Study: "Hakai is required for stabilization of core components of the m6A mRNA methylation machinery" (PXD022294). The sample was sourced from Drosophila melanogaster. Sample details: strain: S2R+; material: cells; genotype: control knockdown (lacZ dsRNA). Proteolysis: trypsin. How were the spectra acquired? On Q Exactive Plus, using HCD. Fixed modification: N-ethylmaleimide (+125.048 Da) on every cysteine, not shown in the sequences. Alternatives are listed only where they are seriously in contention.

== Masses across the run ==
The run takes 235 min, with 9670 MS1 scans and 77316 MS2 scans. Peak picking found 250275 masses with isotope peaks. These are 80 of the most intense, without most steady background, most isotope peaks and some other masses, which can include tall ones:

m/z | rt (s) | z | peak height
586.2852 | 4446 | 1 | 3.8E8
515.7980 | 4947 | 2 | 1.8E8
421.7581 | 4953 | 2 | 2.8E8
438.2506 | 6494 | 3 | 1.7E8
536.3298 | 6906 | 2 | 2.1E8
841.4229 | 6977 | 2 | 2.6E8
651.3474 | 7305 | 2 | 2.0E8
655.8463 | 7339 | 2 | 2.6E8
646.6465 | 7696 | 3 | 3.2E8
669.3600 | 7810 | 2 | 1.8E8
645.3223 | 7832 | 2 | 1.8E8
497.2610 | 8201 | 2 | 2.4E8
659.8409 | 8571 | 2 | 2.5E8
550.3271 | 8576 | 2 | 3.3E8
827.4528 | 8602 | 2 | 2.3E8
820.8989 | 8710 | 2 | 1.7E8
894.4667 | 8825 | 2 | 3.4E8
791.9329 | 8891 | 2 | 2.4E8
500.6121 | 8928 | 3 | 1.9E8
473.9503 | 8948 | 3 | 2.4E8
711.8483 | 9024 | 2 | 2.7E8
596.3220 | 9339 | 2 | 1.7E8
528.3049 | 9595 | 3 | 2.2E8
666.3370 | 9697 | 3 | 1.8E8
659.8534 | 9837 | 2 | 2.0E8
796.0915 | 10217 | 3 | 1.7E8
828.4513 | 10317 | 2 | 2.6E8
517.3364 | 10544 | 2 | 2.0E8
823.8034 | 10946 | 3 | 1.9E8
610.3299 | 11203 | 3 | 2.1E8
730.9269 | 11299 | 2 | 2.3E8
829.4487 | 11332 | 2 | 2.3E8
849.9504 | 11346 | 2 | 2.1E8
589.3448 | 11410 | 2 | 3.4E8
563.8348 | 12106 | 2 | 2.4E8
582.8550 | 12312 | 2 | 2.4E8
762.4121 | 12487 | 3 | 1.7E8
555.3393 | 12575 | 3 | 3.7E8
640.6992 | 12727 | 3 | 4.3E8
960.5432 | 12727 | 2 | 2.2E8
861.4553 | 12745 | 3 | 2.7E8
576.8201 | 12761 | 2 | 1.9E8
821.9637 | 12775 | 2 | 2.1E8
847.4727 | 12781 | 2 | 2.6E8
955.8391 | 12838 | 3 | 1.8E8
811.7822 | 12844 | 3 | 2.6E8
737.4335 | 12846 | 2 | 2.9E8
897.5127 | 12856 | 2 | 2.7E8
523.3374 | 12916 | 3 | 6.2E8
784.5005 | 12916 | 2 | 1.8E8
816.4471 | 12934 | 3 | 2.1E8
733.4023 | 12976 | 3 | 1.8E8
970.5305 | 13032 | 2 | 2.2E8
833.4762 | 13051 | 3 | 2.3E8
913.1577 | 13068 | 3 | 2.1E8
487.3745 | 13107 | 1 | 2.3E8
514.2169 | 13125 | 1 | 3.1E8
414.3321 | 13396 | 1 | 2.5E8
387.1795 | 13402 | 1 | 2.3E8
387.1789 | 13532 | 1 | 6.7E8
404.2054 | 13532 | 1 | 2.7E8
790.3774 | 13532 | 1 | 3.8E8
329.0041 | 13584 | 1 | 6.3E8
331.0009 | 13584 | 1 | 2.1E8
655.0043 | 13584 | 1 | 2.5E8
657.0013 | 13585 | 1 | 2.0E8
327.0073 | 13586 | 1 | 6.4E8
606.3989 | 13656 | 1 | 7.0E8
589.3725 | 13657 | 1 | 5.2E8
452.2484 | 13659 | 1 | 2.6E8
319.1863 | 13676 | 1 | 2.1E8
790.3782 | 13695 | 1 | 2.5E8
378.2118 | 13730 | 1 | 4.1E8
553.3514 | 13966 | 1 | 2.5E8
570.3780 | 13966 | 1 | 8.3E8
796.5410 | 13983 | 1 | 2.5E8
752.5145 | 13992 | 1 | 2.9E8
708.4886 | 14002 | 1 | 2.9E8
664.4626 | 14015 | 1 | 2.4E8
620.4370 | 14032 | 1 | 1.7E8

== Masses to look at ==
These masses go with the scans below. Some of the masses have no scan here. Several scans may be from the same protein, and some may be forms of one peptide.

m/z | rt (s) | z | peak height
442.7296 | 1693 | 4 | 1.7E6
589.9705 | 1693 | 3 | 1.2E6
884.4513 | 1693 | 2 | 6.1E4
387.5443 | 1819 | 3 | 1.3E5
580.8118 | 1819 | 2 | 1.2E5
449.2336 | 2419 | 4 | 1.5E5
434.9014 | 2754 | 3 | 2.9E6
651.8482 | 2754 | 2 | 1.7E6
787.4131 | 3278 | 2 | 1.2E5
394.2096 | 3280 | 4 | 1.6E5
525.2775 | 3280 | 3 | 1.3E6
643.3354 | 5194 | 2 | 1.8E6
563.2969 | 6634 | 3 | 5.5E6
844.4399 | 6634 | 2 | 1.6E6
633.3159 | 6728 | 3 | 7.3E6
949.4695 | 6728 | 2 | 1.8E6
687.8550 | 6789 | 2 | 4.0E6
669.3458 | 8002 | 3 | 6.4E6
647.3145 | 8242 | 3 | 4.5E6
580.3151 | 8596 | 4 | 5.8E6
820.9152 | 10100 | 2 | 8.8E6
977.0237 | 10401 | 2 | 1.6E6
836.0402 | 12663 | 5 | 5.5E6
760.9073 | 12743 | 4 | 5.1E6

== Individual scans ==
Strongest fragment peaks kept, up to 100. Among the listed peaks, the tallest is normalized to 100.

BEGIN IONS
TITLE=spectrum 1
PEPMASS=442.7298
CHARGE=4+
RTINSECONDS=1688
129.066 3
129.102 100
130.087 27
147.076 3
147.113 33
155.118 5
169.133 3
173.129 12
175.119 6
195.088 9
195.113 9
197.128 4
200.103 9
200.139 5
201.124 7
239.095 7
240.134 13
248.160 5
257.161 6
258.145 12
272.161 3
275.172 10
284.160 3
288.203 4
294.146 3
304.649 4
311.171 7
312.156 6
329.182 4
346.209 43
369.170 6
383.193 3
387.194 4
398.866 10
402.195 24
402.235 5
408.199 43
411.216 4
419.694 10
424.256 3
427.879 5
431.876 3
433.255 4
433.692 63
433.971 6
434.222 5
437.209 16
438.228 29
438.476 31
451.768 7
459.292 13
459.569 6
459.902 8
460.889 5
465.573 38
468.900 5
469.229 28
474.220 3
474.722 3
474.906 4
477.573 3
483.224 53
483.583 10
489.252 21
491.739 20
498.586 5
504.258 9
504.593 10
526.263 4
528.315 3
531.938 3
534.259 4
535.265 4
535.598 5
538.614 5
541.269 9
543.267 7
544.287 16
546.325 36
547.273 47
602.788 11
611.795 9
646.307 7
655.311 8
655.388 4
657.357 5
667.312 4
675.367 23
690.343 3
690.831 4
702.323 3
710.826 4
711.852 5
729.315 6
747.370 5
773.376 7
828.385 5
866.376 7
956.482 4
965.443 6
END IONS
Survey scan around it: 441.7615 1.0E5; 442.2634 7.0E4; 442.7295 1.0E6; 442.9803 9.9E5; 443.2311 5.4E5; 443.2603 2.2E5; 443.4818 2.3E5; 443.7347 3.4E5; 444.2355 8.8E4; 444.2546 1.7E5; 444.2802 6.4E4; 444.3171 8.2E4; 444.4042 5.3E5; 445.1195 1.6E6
Matches:
* HGQEREEVKESIAQK	confident, 99%
Peaks accounted for:
y1-18 129.102
y1-17 130.087
y1 147.113
int SI-28 173.129
b2 195.088
int AQ 200.103
int SI 201.124
y2-18 257.161
y2-17 258.145
int SIA 272.161
y2 275.172
b5^2 304.649
y3-17 329.182
y3 346.209
b6^2 369.170
y7^2 402.235
b10^3 408.199
b7^2 433.692
b11^3 437.209
parent-18^4 438.228
parent-17^4 438.476
y8^2 451.768
y4 459.292
b8-18^2 474.220
b8-18^2 13C 474.722
b12^3 474.906
b8^2 483.224
b13^3 498.586
y5-18 528.315
b14^3 541.269
y14^3 544.287
y5 546.325
b9^2 547.273
b10-18^2 602.788
b10^2 611.795
b11-18^2 646.307
b11^2 655.311
y6-18 657.357
y6 675.367
b12^2 711.852
b13^2 747.370
b7 866.376
b8 965.443

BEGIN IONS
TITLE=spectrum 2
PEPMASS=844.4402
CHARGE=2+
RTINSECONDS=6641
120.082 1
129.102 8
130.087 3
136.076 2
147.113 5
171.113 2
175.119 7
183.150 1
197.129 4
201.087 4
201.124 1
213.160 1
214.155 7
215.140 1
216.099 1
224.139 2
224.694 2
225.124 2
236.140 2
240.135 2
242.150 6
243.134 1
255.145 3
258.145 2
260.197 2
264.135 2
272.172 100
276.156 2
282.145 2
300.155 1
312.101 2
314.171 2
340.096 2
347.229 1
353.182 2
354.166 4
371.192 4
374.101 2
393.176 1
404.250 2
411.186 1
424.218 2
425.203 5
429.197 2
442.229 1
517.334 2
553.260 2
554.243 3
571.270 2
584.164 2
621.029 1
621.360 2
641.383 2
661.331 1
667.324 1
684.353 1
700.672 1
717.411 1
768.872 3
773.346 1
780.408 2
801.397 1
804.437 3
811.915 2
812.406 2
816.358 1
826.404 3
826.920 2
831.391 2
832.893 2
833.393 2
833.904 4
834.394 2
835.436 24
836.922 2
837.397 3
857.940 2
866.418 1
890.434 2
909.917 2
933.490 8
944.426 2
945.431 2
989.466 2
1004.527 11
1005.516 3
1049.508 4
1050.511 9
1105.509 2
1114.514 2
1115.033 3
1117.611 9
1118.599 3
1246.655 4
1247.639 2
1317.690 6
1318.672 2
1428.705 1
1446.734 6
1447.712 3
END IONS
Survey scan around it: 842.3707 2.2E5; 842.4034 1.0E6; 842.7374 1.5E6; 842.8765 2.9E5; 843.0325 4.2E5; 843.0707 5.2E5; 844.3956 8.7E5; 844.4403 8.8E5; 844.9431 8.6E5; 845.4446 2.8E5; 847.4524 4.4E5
Matches:
* QLEAELAESAELKEK	confident, 99%
Peaks accounted for:
y1-18 129.102
y1-17 130.087
y1 147.113
a2 214.155
b2-18 224.139
b2-17 225.124
b2 242.150
y2-18 258.145
y2 276.156
int LEA 314.171
b3-18 353.182
b3-17 354.166
b3 371.192
y3 404.250
b4-18 424.218
b4-17 425.203
b4 442.229
y4 517.334
b5-18 553.260
b5-17 554.243
b5 571.270
b6-17 667.324
b6 684.353
y6 717.411
y14^2 780.408
y7 804.437
parent-18^2 835.436
b8-18 866.418
y8 933.490
y9 1004.527
y10 1117.611
y11 1246.655
y12 1317.690
y13 1446.734

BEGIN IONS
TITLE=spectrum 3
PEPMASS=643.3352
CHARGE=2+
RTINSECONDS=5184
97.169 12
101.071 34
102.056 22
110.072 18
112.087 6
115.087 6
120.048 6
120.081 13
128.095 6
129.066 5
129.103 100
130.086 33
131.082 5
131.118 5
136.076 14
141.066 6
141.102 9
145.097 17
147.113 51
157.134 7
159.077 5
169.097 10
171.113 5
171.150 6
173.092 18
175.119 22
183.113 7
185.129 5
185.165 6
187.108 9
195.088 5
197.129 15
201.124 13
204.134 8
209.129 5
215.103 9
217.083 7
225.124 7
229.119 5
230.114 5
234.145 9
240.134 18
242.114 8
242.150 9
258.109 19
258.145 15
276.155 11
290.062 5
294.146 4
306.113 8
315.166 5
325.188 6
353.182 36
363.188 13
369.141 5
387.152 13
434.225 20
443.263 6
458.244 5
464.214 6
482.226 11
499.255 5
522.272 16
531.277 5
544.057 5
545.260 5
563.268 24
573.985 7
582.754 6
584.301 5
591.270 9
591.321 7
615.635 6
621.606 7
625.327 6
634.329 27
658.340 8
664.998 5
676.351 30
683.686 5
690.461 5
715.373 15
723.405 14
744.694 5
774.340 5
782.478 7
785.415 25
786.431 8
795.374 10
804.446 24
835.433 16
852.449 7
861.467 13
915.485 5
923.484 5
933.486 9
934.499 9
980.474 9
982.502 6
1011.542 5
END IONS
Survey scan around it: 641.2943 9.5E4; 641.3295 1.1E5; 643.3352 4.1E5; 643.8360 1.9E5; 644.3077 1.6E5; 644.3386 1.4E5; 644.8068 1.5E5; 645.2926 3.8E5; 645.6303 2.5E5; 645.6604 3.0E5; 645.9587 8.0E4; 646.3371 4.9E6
Matches:
* [Gln->pyro-Glu]-QLQEKIEASEK	confident, 99%
Peaks accounted for:
imm Q 101.071
imm E 102.056
y1-18 129.103
y1-17 130.086
y1 147.113
a2 197.129
b2 225.124
y2-18 258.145
y2 276.155
a3 325.188
b3 353.182
y3 363.188
y4 434.225
y8-18^2 458.244
b4-18 464.214
b4 482.226
y9-18^2 522.272
y9^2 531.277
y5-18 545.260
y5 563.268
parent-18^2 634.329
y6-18 658.340
y6 676.351
b6 723.405
y7-18 786.431
y7 804.446
b7 852.449
y8-18 915.485
b8 923.484
y8 933.486

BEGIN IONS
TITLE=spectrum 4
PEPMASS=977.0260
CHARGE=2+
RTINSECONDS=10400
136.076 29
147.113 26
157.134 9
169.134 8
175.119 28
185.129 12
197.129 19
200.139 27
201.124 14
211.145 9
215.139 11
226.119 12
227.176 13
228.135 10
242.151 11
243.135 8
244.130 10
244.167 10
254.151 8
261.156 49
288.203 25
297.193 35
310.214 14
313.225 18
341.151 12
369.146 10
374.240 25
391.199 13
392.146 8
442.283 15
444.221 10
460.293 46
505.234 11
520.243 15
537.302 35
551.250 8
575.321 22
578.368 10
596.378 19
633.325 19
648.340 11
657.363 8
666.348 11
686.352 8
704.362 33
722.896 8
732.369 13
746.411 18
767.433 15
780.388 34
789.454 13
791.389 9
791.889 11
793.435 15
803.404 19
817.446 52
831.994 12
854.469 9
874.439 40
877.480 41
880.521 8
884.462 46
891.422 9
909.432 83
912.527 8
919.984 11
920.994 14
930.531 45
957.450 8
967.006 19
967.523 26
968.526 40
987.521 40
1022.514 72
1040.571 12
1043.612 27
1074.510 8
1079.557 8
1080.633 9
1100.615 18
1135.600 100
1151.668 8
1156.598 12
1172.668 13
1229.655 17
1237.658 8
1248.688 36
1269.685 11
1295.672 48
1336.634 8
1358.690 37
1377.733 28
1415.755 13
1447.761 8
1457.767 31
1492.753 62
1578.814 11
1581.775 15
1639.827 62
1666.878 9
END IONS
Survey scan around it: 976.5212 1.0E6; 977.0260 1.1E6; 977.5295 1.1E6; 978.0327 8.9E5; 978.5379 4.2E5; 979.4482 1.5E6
Matches:
* LAKFDEILIENEYLNK isolated at M+1	confident, 99%
Peaks accounted for:
imm Y 136.076
y1 147.113
a2 157.134
b2 185.129
int AK 200.139
int EI-28 215.139
int IL 227.176
int LN 228.135
int EI 243.135
y2-17 244.130
y2 261.156
b3 313.225
y3 374.240
int KFD 391.199
int FDE 392.146
b4-18 442.283
b4 460.293
int FDEI 505.234
int KFDE 520.243
y4 537.302
b5 575.321
y5-18 648.340
y5 666.348
b6-18 686.352
b6 704.362
y6 780.388
a7 789.454
b7 817.446
y14^2 884.462
y7-18 891.422
y7 909.432
b8-18 912.527
y15^2 919.984
b8 930.531
parent-18^2 967.523
y8 1022.514
b9 1043.612
y9 1135.600
b10 1172.668
y10 1248.688
b11-17 1269.685
y11 1377.733
b12 1415.755
y12 1492.753
b13 1578.814
y13 1639.827

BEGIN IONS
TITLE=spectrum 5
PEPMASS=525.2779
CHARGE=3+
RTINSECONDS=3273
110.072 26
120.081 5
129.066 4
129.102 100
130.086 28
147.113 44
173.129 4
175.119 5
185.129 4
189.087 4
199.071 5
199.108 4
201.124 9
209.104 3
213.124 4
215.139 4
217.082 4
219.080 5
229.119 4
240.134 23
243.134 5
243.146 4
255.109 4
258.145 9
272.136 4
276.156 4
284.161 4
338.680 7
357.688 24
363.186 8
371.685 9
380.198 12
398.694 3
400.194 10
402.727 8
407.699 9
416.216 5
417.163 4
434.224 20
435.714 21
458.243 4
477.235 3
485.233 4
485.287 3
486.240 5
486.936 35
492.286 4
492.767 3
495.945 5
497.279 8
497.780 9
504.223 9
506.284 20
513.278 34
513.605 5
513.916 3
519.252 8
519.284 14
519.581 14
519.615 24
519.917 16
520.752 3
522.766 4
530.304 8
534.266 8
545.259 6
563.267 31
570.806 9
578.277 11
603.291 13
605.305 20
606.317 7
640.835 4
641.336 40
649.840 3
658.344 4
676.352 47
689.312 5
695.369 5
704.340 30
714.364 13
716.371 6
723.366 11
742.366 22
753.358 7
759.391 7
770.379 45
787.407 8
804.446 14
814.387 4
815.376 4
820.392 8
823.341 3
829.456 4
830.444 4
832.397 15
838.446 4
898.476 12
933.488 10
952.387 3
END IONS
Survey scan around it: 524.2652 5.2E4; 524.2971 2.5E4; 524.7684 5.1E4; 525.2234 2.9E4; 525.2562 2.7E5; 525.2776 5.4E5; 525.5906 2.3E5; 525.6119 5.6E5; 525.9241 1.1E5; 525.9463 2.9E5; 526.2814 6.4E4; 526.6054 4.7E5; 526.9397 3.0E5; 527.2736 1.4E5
Compared with scan 3, the neutral mass is about 288.16 Da heavier. Recurring here: scan 3's y1, y2, y3, y4, y5, y6, y7 and y8. Shifted by that mass: that scan's b2 to 513.278 (b4 here), b3 to 641.336 (b5 here), b4 to 770.379 (b6 here).
Matches:
* DRQLQEKIEASEK	confident, 99%
Peaks accounted for:
y1-18 129.102
y1-17 130.086
y1 147.113
int SE-28 189.087
int SE-18 199.071
y4-17^2 209.104
int IE-28 215.139
int SE 217.082
int IE 243.134
b2-17 255.109
y2-18 258.145
b2 272.136
y2 276.156
y6^2 338.680
y3 363.186
b3 400.194
y7^2 402.727
y4-18 416.216
int EASE 417.163
y4 434.224
y8-18^2 458.243
a4 485.287
y12^3 486.936
b8-18^2 497.279
b8-18^2 13C 497.780
b8^2 506.284
b4 513.278
y9-17^2 522.766
y5-18 545.259
y5 563.267
b9^2 570.806
b10^2 606.317
b11-18^2 640.835
b5 641.336
b11^2 649.840
y6-18 658.344
y6 676.352
b12^2 714.364
b6-17 753.358
b6 770.379
y7 804.446
b7 898.476
y8 933.488

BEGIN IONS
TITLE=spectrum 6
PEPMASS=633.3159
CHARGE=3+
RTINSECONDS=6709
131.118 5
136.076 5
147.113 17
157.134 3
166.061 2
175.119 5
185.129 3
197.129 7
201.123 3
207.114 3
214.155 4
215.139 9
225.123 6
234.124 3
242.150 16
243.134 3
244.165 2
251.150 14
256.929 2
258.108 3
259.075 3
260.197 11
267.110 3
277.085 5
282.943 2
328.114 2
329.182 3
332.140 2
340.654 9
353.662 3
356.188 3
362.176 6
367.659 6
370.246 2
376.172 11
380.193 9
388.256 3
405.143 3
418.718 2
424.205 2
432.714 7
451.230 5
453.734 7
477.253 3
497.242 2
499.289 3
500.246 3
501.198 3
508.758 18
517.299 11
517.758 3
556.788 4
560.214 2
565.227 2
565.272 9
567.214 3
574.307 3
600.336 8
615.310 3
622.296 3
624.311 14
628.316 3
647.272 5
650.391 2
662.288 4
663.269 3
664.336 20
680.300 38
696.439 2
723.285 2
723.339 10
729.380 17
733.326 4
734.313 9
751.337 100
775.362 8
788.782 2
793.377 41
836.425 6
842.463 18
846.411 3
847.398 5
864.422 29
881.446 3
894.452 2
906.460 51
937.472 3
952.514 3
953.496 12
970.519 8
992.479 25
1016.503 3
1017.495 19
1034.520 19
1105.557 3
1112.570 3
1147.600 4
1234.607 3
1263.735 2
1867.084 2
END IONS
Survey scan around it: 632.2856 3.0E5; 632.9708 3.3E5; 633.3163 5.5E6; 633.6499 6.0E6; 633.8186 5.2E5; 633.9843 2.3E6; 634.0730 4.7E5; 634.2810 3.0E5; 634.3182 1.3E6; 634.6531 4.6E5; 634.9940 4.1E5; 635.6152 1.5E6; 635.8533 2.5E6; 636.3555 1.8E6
Matches:
* LHEANDALQLEM[Oxidation]EQLK	confident, 99%
Peaks accounted for:
y1 147.113
int AL-28 157.134
int AL 185.129
int LQ-28 214.155
int LE-28 215.139
int LE-18 225.123
int LQ 242.150
int LE 243.134
b2 251.150
int EQ 258.108
int EM[Oxidation]-18 259.075
y2 260.197
int HE 267.110
int EM[Oxidation] 277.085
b6-17^2 332.140
b6^2 340.654
b7-17^2 367.659
y3-18 370.246
b7^2 376.172
b3 380.193
y3 388.256
int M[Oxidation]EQ 405.143
b8-17^2 424.205
b8^2 432.714
b4 451.230
y7^2 453.734
y4-18 499.289
y8-18^2 508.758
y4 517.299
y8^2 517.758
b5 565.272
y9^2 574.307
y5-64 600.336
b6-18 662.288
b6-17 663.269
y5 664.336
b6 680.300
a7 723.339
y6-64 729.380
b7-18 733.326
b7-17 734.313
b7 751.337
y6-18 775.362
y6 793.377
a8 836.425
y7-64 842.463
b8-18 846.411
b8-17 847.398
b8 864.422
y7 906.460
y8-64 970.519
b9 992.479
y8-18 1016.503
y8-17 1017.495
y8 1034.520
b10 1105.557
y9 1147.600
b11 1234.607

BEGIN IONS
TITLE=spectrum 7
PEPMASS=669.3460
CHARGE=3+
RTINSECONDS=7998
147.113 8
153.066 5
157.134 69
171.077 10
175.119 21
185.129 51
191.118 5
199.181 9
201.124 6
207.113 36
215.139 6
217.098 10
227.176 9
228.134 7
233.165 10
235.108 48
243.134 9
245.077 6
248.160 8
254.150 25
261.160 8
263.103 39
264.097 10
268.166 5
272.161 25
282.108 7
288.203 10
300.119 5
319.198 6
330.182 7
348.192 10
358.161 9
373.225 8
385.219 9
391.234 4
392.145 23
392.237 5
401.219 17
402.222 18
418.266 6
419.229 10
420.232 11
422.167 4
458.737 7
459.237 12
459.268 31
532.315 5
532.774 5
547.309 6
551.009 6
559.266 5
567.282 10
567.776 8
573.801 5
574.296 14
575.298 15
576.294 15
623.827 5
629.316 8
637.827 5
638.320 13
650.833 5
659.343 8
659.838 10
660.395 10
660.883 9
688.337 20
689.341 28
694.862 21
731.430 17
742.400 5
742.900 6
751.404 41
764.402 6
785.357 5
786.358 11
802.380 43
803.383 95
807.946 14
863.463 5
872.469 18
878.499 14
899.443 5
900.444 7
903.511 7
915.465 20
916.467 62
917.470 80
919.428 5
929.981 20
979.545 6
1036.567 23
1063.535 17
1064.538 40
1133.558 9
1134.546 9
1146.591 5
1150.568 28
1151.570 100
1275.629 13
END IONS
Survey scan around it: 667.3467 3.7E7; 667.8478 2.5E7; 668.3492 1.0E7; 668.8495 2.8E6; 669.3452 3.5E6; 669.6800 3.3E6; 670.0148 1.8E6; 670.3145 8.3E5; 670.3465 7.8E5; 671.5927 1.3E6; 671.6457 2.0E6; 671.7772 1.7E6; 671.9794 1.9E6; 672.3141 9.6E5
Matches:
* FDEILIENEYLNKHTK	confident, 99%
Peaks accounted for:
y1 147.113
a2 235.108
y2 248.160
b2 263.103
y3 385.219
b3 392.145
y9^2 573.801
y10-18^2 629.316
y10^2 638.320
y11^2 694.862
y12-18^2 742.400
y12-18^2 13C 742.900
y12^2 751.404
y13^2 807.946
y14-18^2 863.463
y14^2 872.469
y7 903.511
y15^2 929.981
y9 1146.591
y10 1275.629

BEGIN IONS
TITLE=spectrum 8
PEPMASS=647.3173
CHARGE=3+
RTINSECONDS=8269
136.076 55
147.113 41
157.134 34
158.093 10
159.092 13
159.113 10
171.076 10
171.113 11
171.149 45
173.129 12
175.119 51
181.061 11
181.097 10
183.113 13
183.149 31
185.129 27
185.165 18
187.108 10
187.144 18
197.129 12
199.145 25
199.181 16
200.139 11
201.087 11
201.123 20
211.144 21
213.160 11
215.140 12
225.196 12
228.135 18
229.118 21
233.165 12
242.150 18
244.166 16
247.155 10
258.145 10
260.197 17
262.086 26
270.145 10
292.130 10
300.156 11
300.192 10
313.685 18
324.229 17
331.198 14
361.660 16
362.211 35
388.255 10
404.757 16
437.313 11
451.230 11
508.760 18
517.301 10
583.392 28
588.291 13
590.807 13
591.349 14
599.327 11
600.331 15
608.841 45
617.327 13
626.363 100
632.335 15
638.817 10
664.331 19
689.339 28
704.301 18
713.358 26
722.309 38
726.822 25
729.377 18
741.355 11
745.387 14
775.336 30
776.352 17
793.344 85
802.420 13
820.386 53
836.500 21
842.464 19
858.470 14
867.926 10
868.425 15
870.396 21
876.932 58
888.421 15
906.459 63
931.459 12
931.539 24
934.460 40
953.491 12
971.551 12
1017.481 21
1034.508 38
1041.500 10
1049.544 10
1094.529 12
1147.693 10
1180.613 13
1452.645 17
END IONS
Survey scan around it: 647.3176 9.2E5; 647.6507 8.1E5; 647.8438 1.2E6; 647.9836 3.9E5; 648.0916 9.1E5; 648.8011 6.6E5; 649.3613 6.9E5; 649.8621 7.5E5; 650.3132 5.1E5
Against scan 6, the neutral mass is about 42.00 Da heavier. Shared peaks include that scan's y1, y2, y3, y4, y5 and y7. Moved by the same mass, divided by the ion's charge: that scan's b6 to 722.309, b6^2 to 361.660, b7 to 793.344.
Matches:
* [Acetyl]-LHEANDALQLEM[Oxidation]EQLK	possible, 60%
Peaks accounted for:
y1 147.113
y2 260.197
int DAL 300.156
b6^2 361.660
y3 388.255
y8-18^2 508.760
y4 517.301
b11^2 638.817
y5 664.331
b6-18 704.301
b6 722.309
y6-64 729.377
b7-18 775.336
y6-17 776.352
b7 793.344
y7-64 842.464
b8-18 888.421
y7 906.459
b9-17 1017.481
b9 1034.508

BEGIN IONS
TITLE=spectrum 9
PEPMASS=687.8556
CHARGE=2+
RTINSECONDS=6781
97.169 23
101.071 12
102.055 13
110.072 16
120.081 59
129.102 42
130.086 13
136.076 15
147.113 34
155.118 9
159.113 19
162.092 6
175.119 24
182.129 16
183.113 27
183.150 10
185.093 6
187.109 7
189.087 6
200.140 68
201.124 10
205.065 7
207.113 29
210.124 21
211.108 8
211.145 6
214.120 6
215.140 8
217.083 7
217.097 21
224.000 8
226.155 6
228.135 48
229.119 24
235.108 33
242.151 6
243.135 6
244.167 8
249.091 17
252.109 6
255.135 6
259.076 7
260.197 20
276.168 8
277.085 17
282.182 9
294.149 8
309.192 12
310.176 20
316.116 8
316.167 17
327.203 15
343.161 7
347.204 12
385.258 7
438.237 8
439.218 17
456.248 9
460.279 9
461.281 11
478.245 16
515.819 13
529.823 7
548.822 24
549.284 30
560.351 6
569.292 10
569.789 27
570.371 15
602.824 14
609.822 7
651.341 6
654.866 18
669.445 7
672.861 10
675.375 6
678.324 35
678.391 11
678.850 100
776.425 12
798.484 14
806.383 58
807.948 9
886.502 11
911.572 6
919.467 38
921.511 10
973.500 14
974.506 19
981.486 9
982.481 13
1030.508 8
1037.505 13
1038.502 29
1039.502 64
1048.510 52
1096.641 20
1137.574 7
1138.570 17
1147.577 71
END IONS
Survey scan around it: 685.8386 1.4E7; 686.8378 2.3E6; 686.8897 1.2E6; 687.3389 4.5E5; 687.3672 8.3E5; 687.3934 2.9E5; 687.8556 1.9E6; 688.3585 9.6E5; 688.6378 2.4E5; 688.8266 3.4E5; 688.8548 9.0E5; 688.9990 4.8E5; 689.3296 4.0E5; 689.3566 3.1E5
Matches:
* QVVELQEAMATR	confident, 99%
Peaks accounted for:
a1 101.071
imm E 102.055
y1 175.119
a2 200.140
b2-18 210.124
b2-17 211.108
b2 228.135
y2 276.168
b3-18 309.192
b3-17 310.176
b3 327.203
y3 347.204
b4-18 438.237
b4-17 439.218
b4 456.248
y4 478.245
y5 549.284
y6 678.324
parent-18^2 678.850
y7 806.383
y8 919.467
y9-18 1030.508
y9 1048.510
y10 1147.577

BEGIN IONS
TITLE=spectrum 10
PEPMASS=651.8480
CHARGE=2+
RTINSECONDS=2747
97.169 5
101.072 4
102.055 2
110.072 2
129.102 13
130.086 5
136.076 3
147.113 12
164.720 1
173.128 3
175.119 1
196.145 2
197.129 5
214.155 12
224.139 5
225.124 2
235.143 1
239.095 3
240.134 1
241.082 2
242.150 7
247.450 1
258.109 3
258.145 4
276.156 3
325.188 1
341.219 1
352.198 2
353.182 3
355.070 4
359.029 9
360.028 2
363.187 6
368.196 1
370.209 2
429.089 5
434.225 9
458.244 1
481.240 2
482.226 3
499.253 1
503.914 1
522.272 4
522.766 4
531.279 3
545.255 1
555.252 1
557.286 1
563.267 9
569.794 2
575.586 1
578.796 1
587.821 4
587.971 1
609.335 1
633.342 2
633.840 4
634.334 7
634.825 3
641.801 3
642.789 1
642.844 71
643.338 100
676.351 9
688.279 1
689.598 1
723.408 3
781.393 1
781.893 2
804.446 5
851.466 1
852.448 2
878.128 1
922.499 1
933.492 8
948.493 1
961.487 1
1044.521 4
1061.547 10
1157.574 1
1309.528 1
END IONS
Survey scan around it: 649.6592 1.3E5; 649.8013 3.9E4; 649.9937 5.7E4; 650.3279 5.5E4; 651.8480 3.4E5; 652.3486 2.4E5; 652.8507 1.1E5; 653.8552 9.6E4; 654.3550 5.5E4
Against scan 3, the neutral mass is about 17.03 Da heavier. Recurring here: scan 3's y2, y3, y4, y5, y6, y7, y8 and y9^2. Shifted by that mass: that scan's b2 to 242.150, b3 to 370.209, b4 to 499.253.
Matches:
* QLQEKIEASEK	confident, 99%
Peaks accounted for:
a1 101.072
imm E 102.055
y1-18 129.102
y1-17 130.086
y1 147.113
a2 214.155
b2-18 224.139
b2-17 225.124
b2 242.150
int QE 258.109
y2-18 258.145
y2 276.156
b3-18 352.198
b3-17 353.182
y3 363.187
b3 370.209
y4 434.225
y8-18^2 458.244
b4-18 481.240
b4-17 482.226
b4 499.253
y9-18^2 522.272
y9-17^2 522.766
y9^2 531.279
y5-18 545.255
y5 563.267
b10-18^2 569.794
b10^2 578.796
y10^2 587.821
b5-18 609.335
parent-18^2 642.844
parent-17^2 643.338
y6 676.351
b6-17 723.408
y7 804.446
b7-18 851.466
b7-17 852.448
b8-18 922.499
y8 933.492
y9-17 1044.521
y9 1061.547

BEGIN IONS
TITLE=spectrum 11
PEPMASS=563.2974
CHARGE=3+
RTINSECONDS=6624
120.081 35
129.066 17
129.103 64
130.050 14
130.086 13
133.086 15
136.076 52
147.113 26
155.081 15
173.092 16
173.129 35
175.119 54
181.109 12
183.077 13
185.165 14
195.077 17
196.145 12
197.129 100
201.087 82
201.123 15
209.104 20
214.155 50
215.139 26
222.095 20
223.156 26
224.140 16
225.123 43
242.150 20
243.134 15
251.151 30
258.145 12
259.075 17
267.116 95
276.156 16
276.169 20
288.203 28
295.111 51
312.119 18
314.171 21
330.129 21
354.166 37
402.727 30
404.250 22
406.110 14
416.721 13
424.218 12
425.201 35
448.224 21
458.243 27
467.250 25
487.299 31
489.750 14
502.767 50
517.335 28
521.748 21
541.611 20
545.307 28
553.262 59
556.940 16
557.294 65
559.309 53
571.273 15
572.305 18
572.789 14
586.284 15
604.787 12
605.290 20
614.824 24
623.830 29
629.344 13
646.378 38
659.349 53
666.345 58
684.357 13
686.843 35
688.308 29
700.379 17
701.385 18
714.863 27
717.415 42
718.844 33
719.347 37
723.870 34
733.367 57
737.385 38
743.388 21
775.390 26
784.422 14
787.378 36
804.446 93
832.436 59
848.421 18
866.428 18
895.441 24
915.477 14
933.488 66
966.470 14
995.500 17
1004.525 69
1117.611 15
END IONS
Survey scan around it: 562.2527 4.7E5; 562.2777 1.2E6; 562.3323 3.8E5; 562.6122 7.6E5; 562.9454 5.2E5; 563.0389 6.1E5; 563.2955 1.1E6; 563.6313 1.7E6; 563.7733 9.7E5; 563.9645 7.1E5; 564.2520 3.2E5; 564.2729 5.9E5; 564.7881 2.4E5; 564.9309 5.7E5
Same neutral mass as scan 2, at another charge and at about the same time. Recurring here: scan 2's y2, y3, y4, y6, y7, y8, y9 and y10.
Matches:
* QLEAELAESAELKEK	confident, 99%
Peaks accounted for:
y1-18 129.103
y1-17 130.086
y1 147.113
int EA-28 173.092
int EA-18 183.077
int EA 201.087
a2 214.155
int LE-28 215.139
b2-18 224.140
b2-17 225.123
b2 242.150
int LE 243.134
y2-18 258.145
y2 276.156
int EAE-18 312.119
int LEA 314.171
int EAE 330.129
b3-17 354.166
y7^2 402.727
y3 404.250
b4-18 424.218
b4-17 425.201
y8-18^2 458.243
y8^2 467.250
y9^2 502.767
y4 517.335
b5-18 553.262
parent-18^3 557.294
y10^2 559.309
b5 571.273
y11-18^2 614.824
y11^2 623.830
y5 646.378
y12^2 659.349
b6-18 666.345
b6 684.357
y13-18^2 714.863
y6 717.415
y13^2 723.870
b7-18 737.385
y7 804.446
b8-18 866.428
y8-18 915.477
y8 933.488
y9 1004.525
y10 1117.611

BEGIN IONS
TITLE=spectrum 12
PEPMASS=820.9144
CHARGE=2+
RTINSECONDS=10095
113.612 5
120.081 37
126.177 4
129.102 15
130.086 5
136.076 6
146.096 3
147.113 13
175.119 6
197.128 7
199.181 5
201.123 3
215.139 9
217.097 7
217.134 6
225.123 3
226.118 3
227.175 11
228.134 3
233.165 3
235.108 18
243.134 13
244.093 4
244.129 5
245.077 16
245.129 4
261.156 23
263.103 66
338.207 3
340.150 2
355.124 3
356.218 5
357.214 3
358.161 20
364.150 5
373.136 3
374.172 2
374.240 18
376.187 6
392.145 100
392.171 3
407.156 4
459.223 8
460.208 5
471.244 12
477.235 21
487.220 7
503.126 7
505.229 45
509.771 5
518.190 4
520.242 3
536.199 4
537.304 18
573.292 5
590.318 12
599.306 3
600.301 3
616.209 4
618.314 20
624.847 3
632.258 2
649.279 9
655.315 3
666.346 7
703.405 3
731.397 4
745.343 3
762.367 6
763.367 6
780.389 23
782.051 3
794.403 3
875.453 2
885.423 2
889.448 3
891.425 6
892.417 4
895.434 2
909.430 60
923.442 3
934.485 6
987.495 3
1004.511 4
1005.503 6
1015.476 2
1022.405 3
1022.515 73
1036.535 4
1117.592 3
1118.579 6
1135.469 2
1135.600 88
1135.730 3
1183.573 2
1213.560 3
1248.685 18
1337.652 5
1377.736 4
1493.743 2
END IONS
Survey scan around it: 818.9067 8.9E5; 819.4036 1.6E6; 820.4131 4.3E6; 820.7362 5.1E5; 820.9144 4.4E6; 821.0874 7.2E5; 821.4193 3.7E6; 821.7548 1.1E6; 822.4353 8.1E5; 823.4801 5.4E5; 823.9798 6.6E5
Matches:
* FDEILIENEYLNK isolated at M+1	confident, 99%
Peaks accounted for:
imm F 120.081
y1-18 129.102
y1-17 130.086
imm Y 136.076
y1 147.113
int IL-28 199.181
int EI-28 215.139
int EI-18 225.123
int IL 227.175
int LN 228.134
a2 235.108
int EI 243.134
int EN 244.093
y2-17 244.129
int DE 245.077
y2 261.156
b2 263.103
int EIL-18 338.207
int DEI-18 340.150
int ENE-18 355.124
int EIL 356.218
y3-17 357.214
int DEI 358.161
a3 364.150
int ENE 373.136
y3 374.240
b3 392.145
int NEY 407.156
int DEIL 471.244
a4 477.235
b4-18 487.220
b4 505.229
int NEYL 520.242
int ENEY 536.199
y4 537.304
a5 590.318
b5-18 600.301
b5 618.314
y10^2 624.847
y5 666.346
a6 703.405
b6 731.397
y6-17 763.367
y6 780.389
y7-18 891.425
y7 909.430
y8-18 1004.511
y8 1022.515
y9-18 1117.592
y9-17 1118.579
y9 1135.600
y10 1248.685
y11 1377.736

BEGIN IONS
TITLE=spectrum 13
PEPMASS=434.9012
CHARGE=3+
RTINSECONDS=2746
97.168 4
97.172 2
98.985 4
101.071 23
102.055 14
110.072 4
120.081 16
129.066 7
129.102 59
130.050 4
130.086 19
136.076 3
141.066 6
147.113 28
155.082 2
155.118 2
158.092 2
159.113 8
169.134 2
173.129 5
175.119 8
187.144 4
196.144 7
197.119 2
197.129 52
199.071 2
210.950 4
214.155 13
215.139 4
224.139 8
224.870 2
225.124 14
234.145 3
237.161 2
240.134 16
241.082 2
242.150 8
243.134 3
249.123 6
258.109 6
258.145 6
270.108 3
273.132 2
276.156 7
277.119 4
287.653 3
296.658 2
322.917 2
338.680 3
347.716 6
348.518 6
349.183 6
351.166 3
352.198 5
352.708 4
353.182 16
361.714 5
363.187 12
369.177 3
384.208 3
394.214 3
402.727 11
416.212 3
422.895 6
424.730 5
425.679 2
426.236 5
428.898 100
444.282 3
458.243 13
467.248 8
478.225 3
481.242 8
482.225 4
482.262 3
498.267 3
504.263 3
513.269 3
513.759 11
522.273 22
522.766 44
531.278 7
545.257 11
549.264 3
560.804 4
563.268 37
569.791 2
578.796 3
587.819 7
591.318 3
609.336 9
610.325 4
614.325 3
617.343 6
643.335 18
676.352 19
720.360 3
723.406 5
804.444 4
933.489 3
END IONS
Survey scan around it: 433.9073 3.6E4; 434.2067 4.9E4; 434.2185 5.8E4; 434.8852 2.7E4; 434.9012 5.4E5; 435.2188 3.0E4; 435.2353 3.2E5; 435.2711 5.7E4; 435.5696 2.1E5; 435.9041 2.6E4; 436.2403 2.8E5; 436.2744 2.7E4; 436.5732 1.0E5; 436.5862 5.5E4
Same neutral mass as scan 10, at another charge and at about the same time. Recurring here: that scan's y2, y3, y5, y6, y7, y8, y9^2 and y10^2.
Matches:
* QLQEKIEASEK	confident, 99%
Peaks accounted for:
a1 101.071
imm E 102.055
y1-18 129.102
y1-17 130.086
y1 147.113
a2 214.155
int IE-28 215.139
b2-18 224.139
b2-17 225.124
b2 242.150
int IE 243.134
int QE 258.109
y2-18 258.145
y5-18^2 273.132
y2 276.156
y6^2 338.680
b3-18 352.198
b3-17 353.182
b6-18^2 361.714
y3 363.187
y7-17^2 394.214
y7^2 402.727
y4-18 416.212
b7-18^2 426.236
parent-18^3 428.898
y8-18^2 458.243
y8^2 467.248
b4-18 481.242
b4-17 482.225
y9-18^2 522.273
y9-17^2 522.766
y9^2 531.278
y5-18 545.257
y5 563.268
b10-18^2 569.791
b10^2 578.796
y10^2 587.819
b5-18 609.336
b5-17 610.325
y6 676.352
b6-17 723.406
y7 804.444
y8 933.489

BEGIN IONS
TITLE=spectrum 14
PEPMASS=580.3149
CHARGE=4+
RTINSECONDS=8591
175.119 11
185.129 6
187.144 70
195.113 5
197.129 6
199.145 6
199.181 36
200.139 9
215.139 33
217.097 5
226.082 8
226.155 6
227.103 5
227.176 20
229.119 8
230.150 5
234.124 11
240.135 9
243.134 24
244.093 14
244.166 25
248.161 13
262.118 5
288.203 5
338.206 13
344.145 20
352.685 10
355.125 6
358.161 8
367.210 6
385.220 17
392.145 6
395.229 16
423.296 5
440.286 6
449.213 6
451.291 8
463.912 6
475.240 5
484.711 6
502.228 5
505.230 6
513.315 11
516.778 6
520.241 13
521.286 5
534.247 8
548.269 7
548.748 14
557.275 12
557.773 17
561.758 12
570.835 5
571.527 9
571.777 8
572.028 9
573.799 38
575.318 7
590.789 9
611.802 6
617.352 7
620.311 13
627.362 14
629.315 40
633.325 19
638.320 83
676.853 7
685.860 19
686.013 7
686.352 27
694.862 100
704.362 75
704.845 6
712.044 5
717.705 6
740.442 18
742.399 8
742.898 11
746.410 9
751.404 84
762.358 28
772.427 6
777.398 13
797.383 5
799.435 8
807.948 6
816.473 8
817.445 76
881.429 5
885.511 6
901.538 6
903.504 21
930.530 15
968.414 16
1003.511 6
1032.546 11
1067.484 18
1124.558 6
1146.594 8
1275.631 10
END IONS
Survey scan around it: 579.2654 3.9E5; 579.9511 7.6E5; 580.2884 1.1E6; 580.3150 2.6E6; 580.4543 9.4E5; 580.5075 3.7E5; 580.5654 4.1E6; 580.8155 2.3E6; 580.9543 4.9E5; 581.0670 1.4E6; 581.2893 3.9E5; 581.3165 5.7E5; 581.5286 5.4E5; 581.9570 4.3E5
Relative to scan 7, the neutral mass is about 312.21 Da heavier. Recurring here: scan 7's y7, y9, y9^2, y10, y10^2, y11^2, y12^2 and y13^2. Moved by the same mass: that scan's b2 to 575.318 (b5 here), b3 to 704.362 (b6 here).
Matches:
* LAKFDEILIENEYLNKHTK	confident, 99%
Peaks accounted for:
b2 185.129
int IL-28 199.181
int AK 200.139
int EI-28 215.139
int EN-18 226.082
int IL 227.176
y2-18 230.150
int EI 243.134
int EN 244.093
y2 248.161
b6^2 352.685
int DEI 358.161
y3-18 367.210
y3 385.220
int FDE 392.145
int FDEI 505.230
y4 513.315
y8^2 516.778
int KFDE 520.241
y9^2 573.799
b5 575.318
y5 627.362
y10-18^2 629.315
y10^2 638.320
y11-18^2 685.860
b6-18 686.352
y11^2 694.862
b6 704.362
y17^3 712.044
y6 740.442
y12-18^2 742.399
y12-17^2 742.898
y12^2 751.404
b7-18 799.435
y13^2 807.948
b7 817.445
y7 903.504
b8 930.530
y16^2 1003.511
y8 1032.546
y9 1146.594
y10 1275.631

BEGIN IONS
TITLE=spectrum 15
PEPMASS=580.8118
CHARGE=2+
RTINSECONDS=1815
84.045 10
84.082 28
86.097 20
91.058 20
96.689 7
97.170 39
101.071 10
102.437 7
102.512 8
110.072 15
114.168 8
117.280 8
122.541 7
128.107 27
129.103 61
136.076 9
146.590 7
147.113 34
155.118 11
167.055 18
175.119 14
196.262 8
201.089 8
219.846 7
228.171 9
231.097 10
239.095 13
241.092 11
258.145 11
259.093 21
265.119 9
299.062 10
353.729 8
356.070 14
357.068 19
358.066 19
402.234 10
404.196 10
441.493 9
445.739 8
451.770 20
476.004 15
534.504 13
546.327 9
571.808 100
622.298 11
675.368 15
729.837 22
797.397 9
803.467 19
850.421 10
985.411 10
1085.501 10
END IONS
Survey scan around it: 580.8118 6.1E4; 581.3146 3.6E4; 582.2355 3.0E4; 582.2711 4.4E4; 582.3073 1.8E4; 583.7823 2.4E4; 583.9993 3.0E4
Relative to scan 1, the neutral mass is about 607.28 Da lighter. Shared peaks include that scan's y1, y5, y6, y7^2 and y8^2. Shifted by that mass: scan 1's b7 to 259.093 (b2 here).
Matches:
* EEVKESIAQK	probable, 90%
Peaks accounted for:
imm E-18 84.045
imm K-17 84.082
imm L/I 86.097
imm Q 101.071
y1-18 129.103
y1 147.113
a2 231.097
y2-17 258.145
b2 259.093
y7^2 402.234
y8^2 451.770
y5 546.327
parent-18^2 571.808
y6 675.368
y7 803.467

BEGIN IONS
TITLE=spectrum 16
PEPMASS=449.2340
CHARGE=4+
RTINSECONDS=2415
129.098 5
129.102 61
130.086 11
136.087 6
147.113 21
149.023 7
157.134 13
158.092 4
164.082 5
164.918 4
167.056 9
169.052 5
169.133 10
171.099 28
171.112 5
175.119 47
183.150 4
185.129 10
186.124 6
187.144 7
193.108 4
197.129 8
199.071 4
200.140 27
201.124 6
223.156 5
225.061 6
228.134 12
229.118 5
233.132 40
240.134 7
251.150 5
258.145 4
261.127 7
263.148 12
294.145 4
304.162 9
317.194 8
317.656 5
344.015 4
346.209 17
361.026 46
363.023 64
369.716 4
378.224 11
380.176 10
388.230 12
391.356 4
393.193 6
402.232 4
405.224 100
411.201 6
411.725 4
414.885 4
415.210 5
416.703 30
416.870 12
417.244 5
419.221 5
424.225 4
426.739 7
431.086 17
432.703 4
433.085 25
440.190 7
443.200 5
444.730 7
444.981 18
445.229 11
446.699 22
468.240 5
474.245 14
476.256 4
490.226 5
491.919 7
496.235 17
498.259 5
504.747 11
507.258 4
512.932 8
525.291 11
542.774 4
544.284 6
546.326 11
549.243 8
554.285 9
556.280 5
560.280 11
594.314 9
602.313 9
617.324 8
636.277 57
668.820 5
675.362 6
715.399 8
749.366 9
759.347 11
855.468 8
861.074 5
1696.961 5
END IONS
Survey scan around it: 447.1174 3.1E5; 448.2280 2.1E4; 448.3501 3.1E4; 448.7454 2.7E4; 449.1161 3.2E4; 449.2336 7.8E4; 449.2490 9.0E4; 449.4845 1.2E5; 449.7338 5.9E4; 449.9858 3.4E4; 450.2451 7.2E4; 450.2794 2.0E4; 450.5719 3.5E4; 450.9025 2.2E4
Compared with scan 1, this peptide measures about 26.02 Da heavier. Recurring here: that scan's y1, y3, y5, y6, y7^2 and y14^3. Shifted by that mass, divided by the ion's charge: that scan's b5^2 to 317.656, b7^2 to 446.699, b8^2 to 496.235, b9^2 to 560.280, b10^3 to 416.870.
Matches:
* [Delta:H(2)C(2)]-HGQEREEVKESIAQK	probable, 85%
Peaks accounted for:
y1-18 129.102
y1-17 130.086
a1 136.087
y1 147.113
b1 164.082
a2 193.108
y2-17 258.145
b5^2 317.656
y3 346.209
y7^2 402.232
b10^3 416.870
parent-18^4 444.730
parent-17^4 444.981
parent-17^4 13C 445.229
b7^2 446.699
b8^2 496.235
b13^3 507.258
y14^3 544.284
y5 546.326
b9^2 560.280
y6 675.362

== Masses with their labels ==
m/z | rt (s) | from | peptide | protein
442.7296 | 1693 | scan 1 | HGQEREEVKESIAQK | Golgin245
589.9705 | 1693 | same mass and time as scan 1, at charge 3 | HGQEREEVKESIAQK | Golgin245
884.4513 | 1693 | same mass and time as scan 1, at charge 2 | HGQEREEVKESIAQK | Golgin245
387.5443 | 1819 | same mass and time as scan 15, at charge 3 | EEVKESIAQK | Golgin245
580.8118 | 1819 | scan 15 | EEVKESIAQK | Golgin245
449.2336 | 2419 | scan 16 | [Delta:H(2)C(2)]-HGQEREEVKESIAQK | Golgin245
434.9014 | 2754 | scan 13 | QLQEKIEASEK | Golgin245
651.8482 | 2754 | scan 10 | QLQEKIEASEK | Golgin245
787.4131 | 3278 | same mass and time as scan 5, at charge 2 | DRQLQEKIEASEK | Golgin245
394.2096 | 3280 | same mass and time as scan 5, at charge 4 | DRQLQEKIEASEK | Golgin245
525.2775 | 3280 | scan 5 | DRQLQEKIEASEK | Golgin245
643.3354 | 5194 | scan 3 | [Gln->pyro-Glu]-QLQEKIEASEK | Golgin245
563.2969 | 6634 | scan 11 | QLEAELAESAELKEK | Golgin245
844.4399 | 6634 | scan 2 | QLEAELAESAELKEK | Golgin245
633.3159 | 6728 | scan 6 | LHEANDALQLEM[Oxidation]EQLK | Golgin245
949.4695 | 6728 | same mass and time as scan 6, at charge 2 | LHEANDALQLEM[Oxidation]EQLK | Golgin245
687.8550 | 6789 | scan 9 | QVVELQEAMATR | Golgin245
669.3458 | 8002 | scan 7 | FDEILIENEYLNKHTK | Golgin245
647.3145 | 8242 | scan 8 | [Acetyl]-LHEANDALQLEM[Oxidation]EQLK (uncertain) | Golgin245, if the peptide is right
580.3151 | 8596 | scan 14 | LAKFDEILIENEYLNKHTK | Golgin245
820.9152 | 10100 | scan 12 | FDEILIENEYLNK isolated at M+1 | Golgin245
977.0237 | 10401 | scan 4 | LAKFDEILIENEYLNK isolated at M+1 | Golgin245
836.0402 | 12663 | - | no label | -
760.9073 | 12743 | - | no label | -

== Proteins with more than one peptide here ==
- Scans 1, 2, 3, 4, 5, 6, 7, 9, 10, 11, 12, 13, 14, 15 and 16: 11 peptides of SD05887p (Golgin245, Q8T8Q5). These scans cover residues 1074-1089, 1092-1106 and 1109-1167 of its 1489 residues. Scan 8 may belong here too.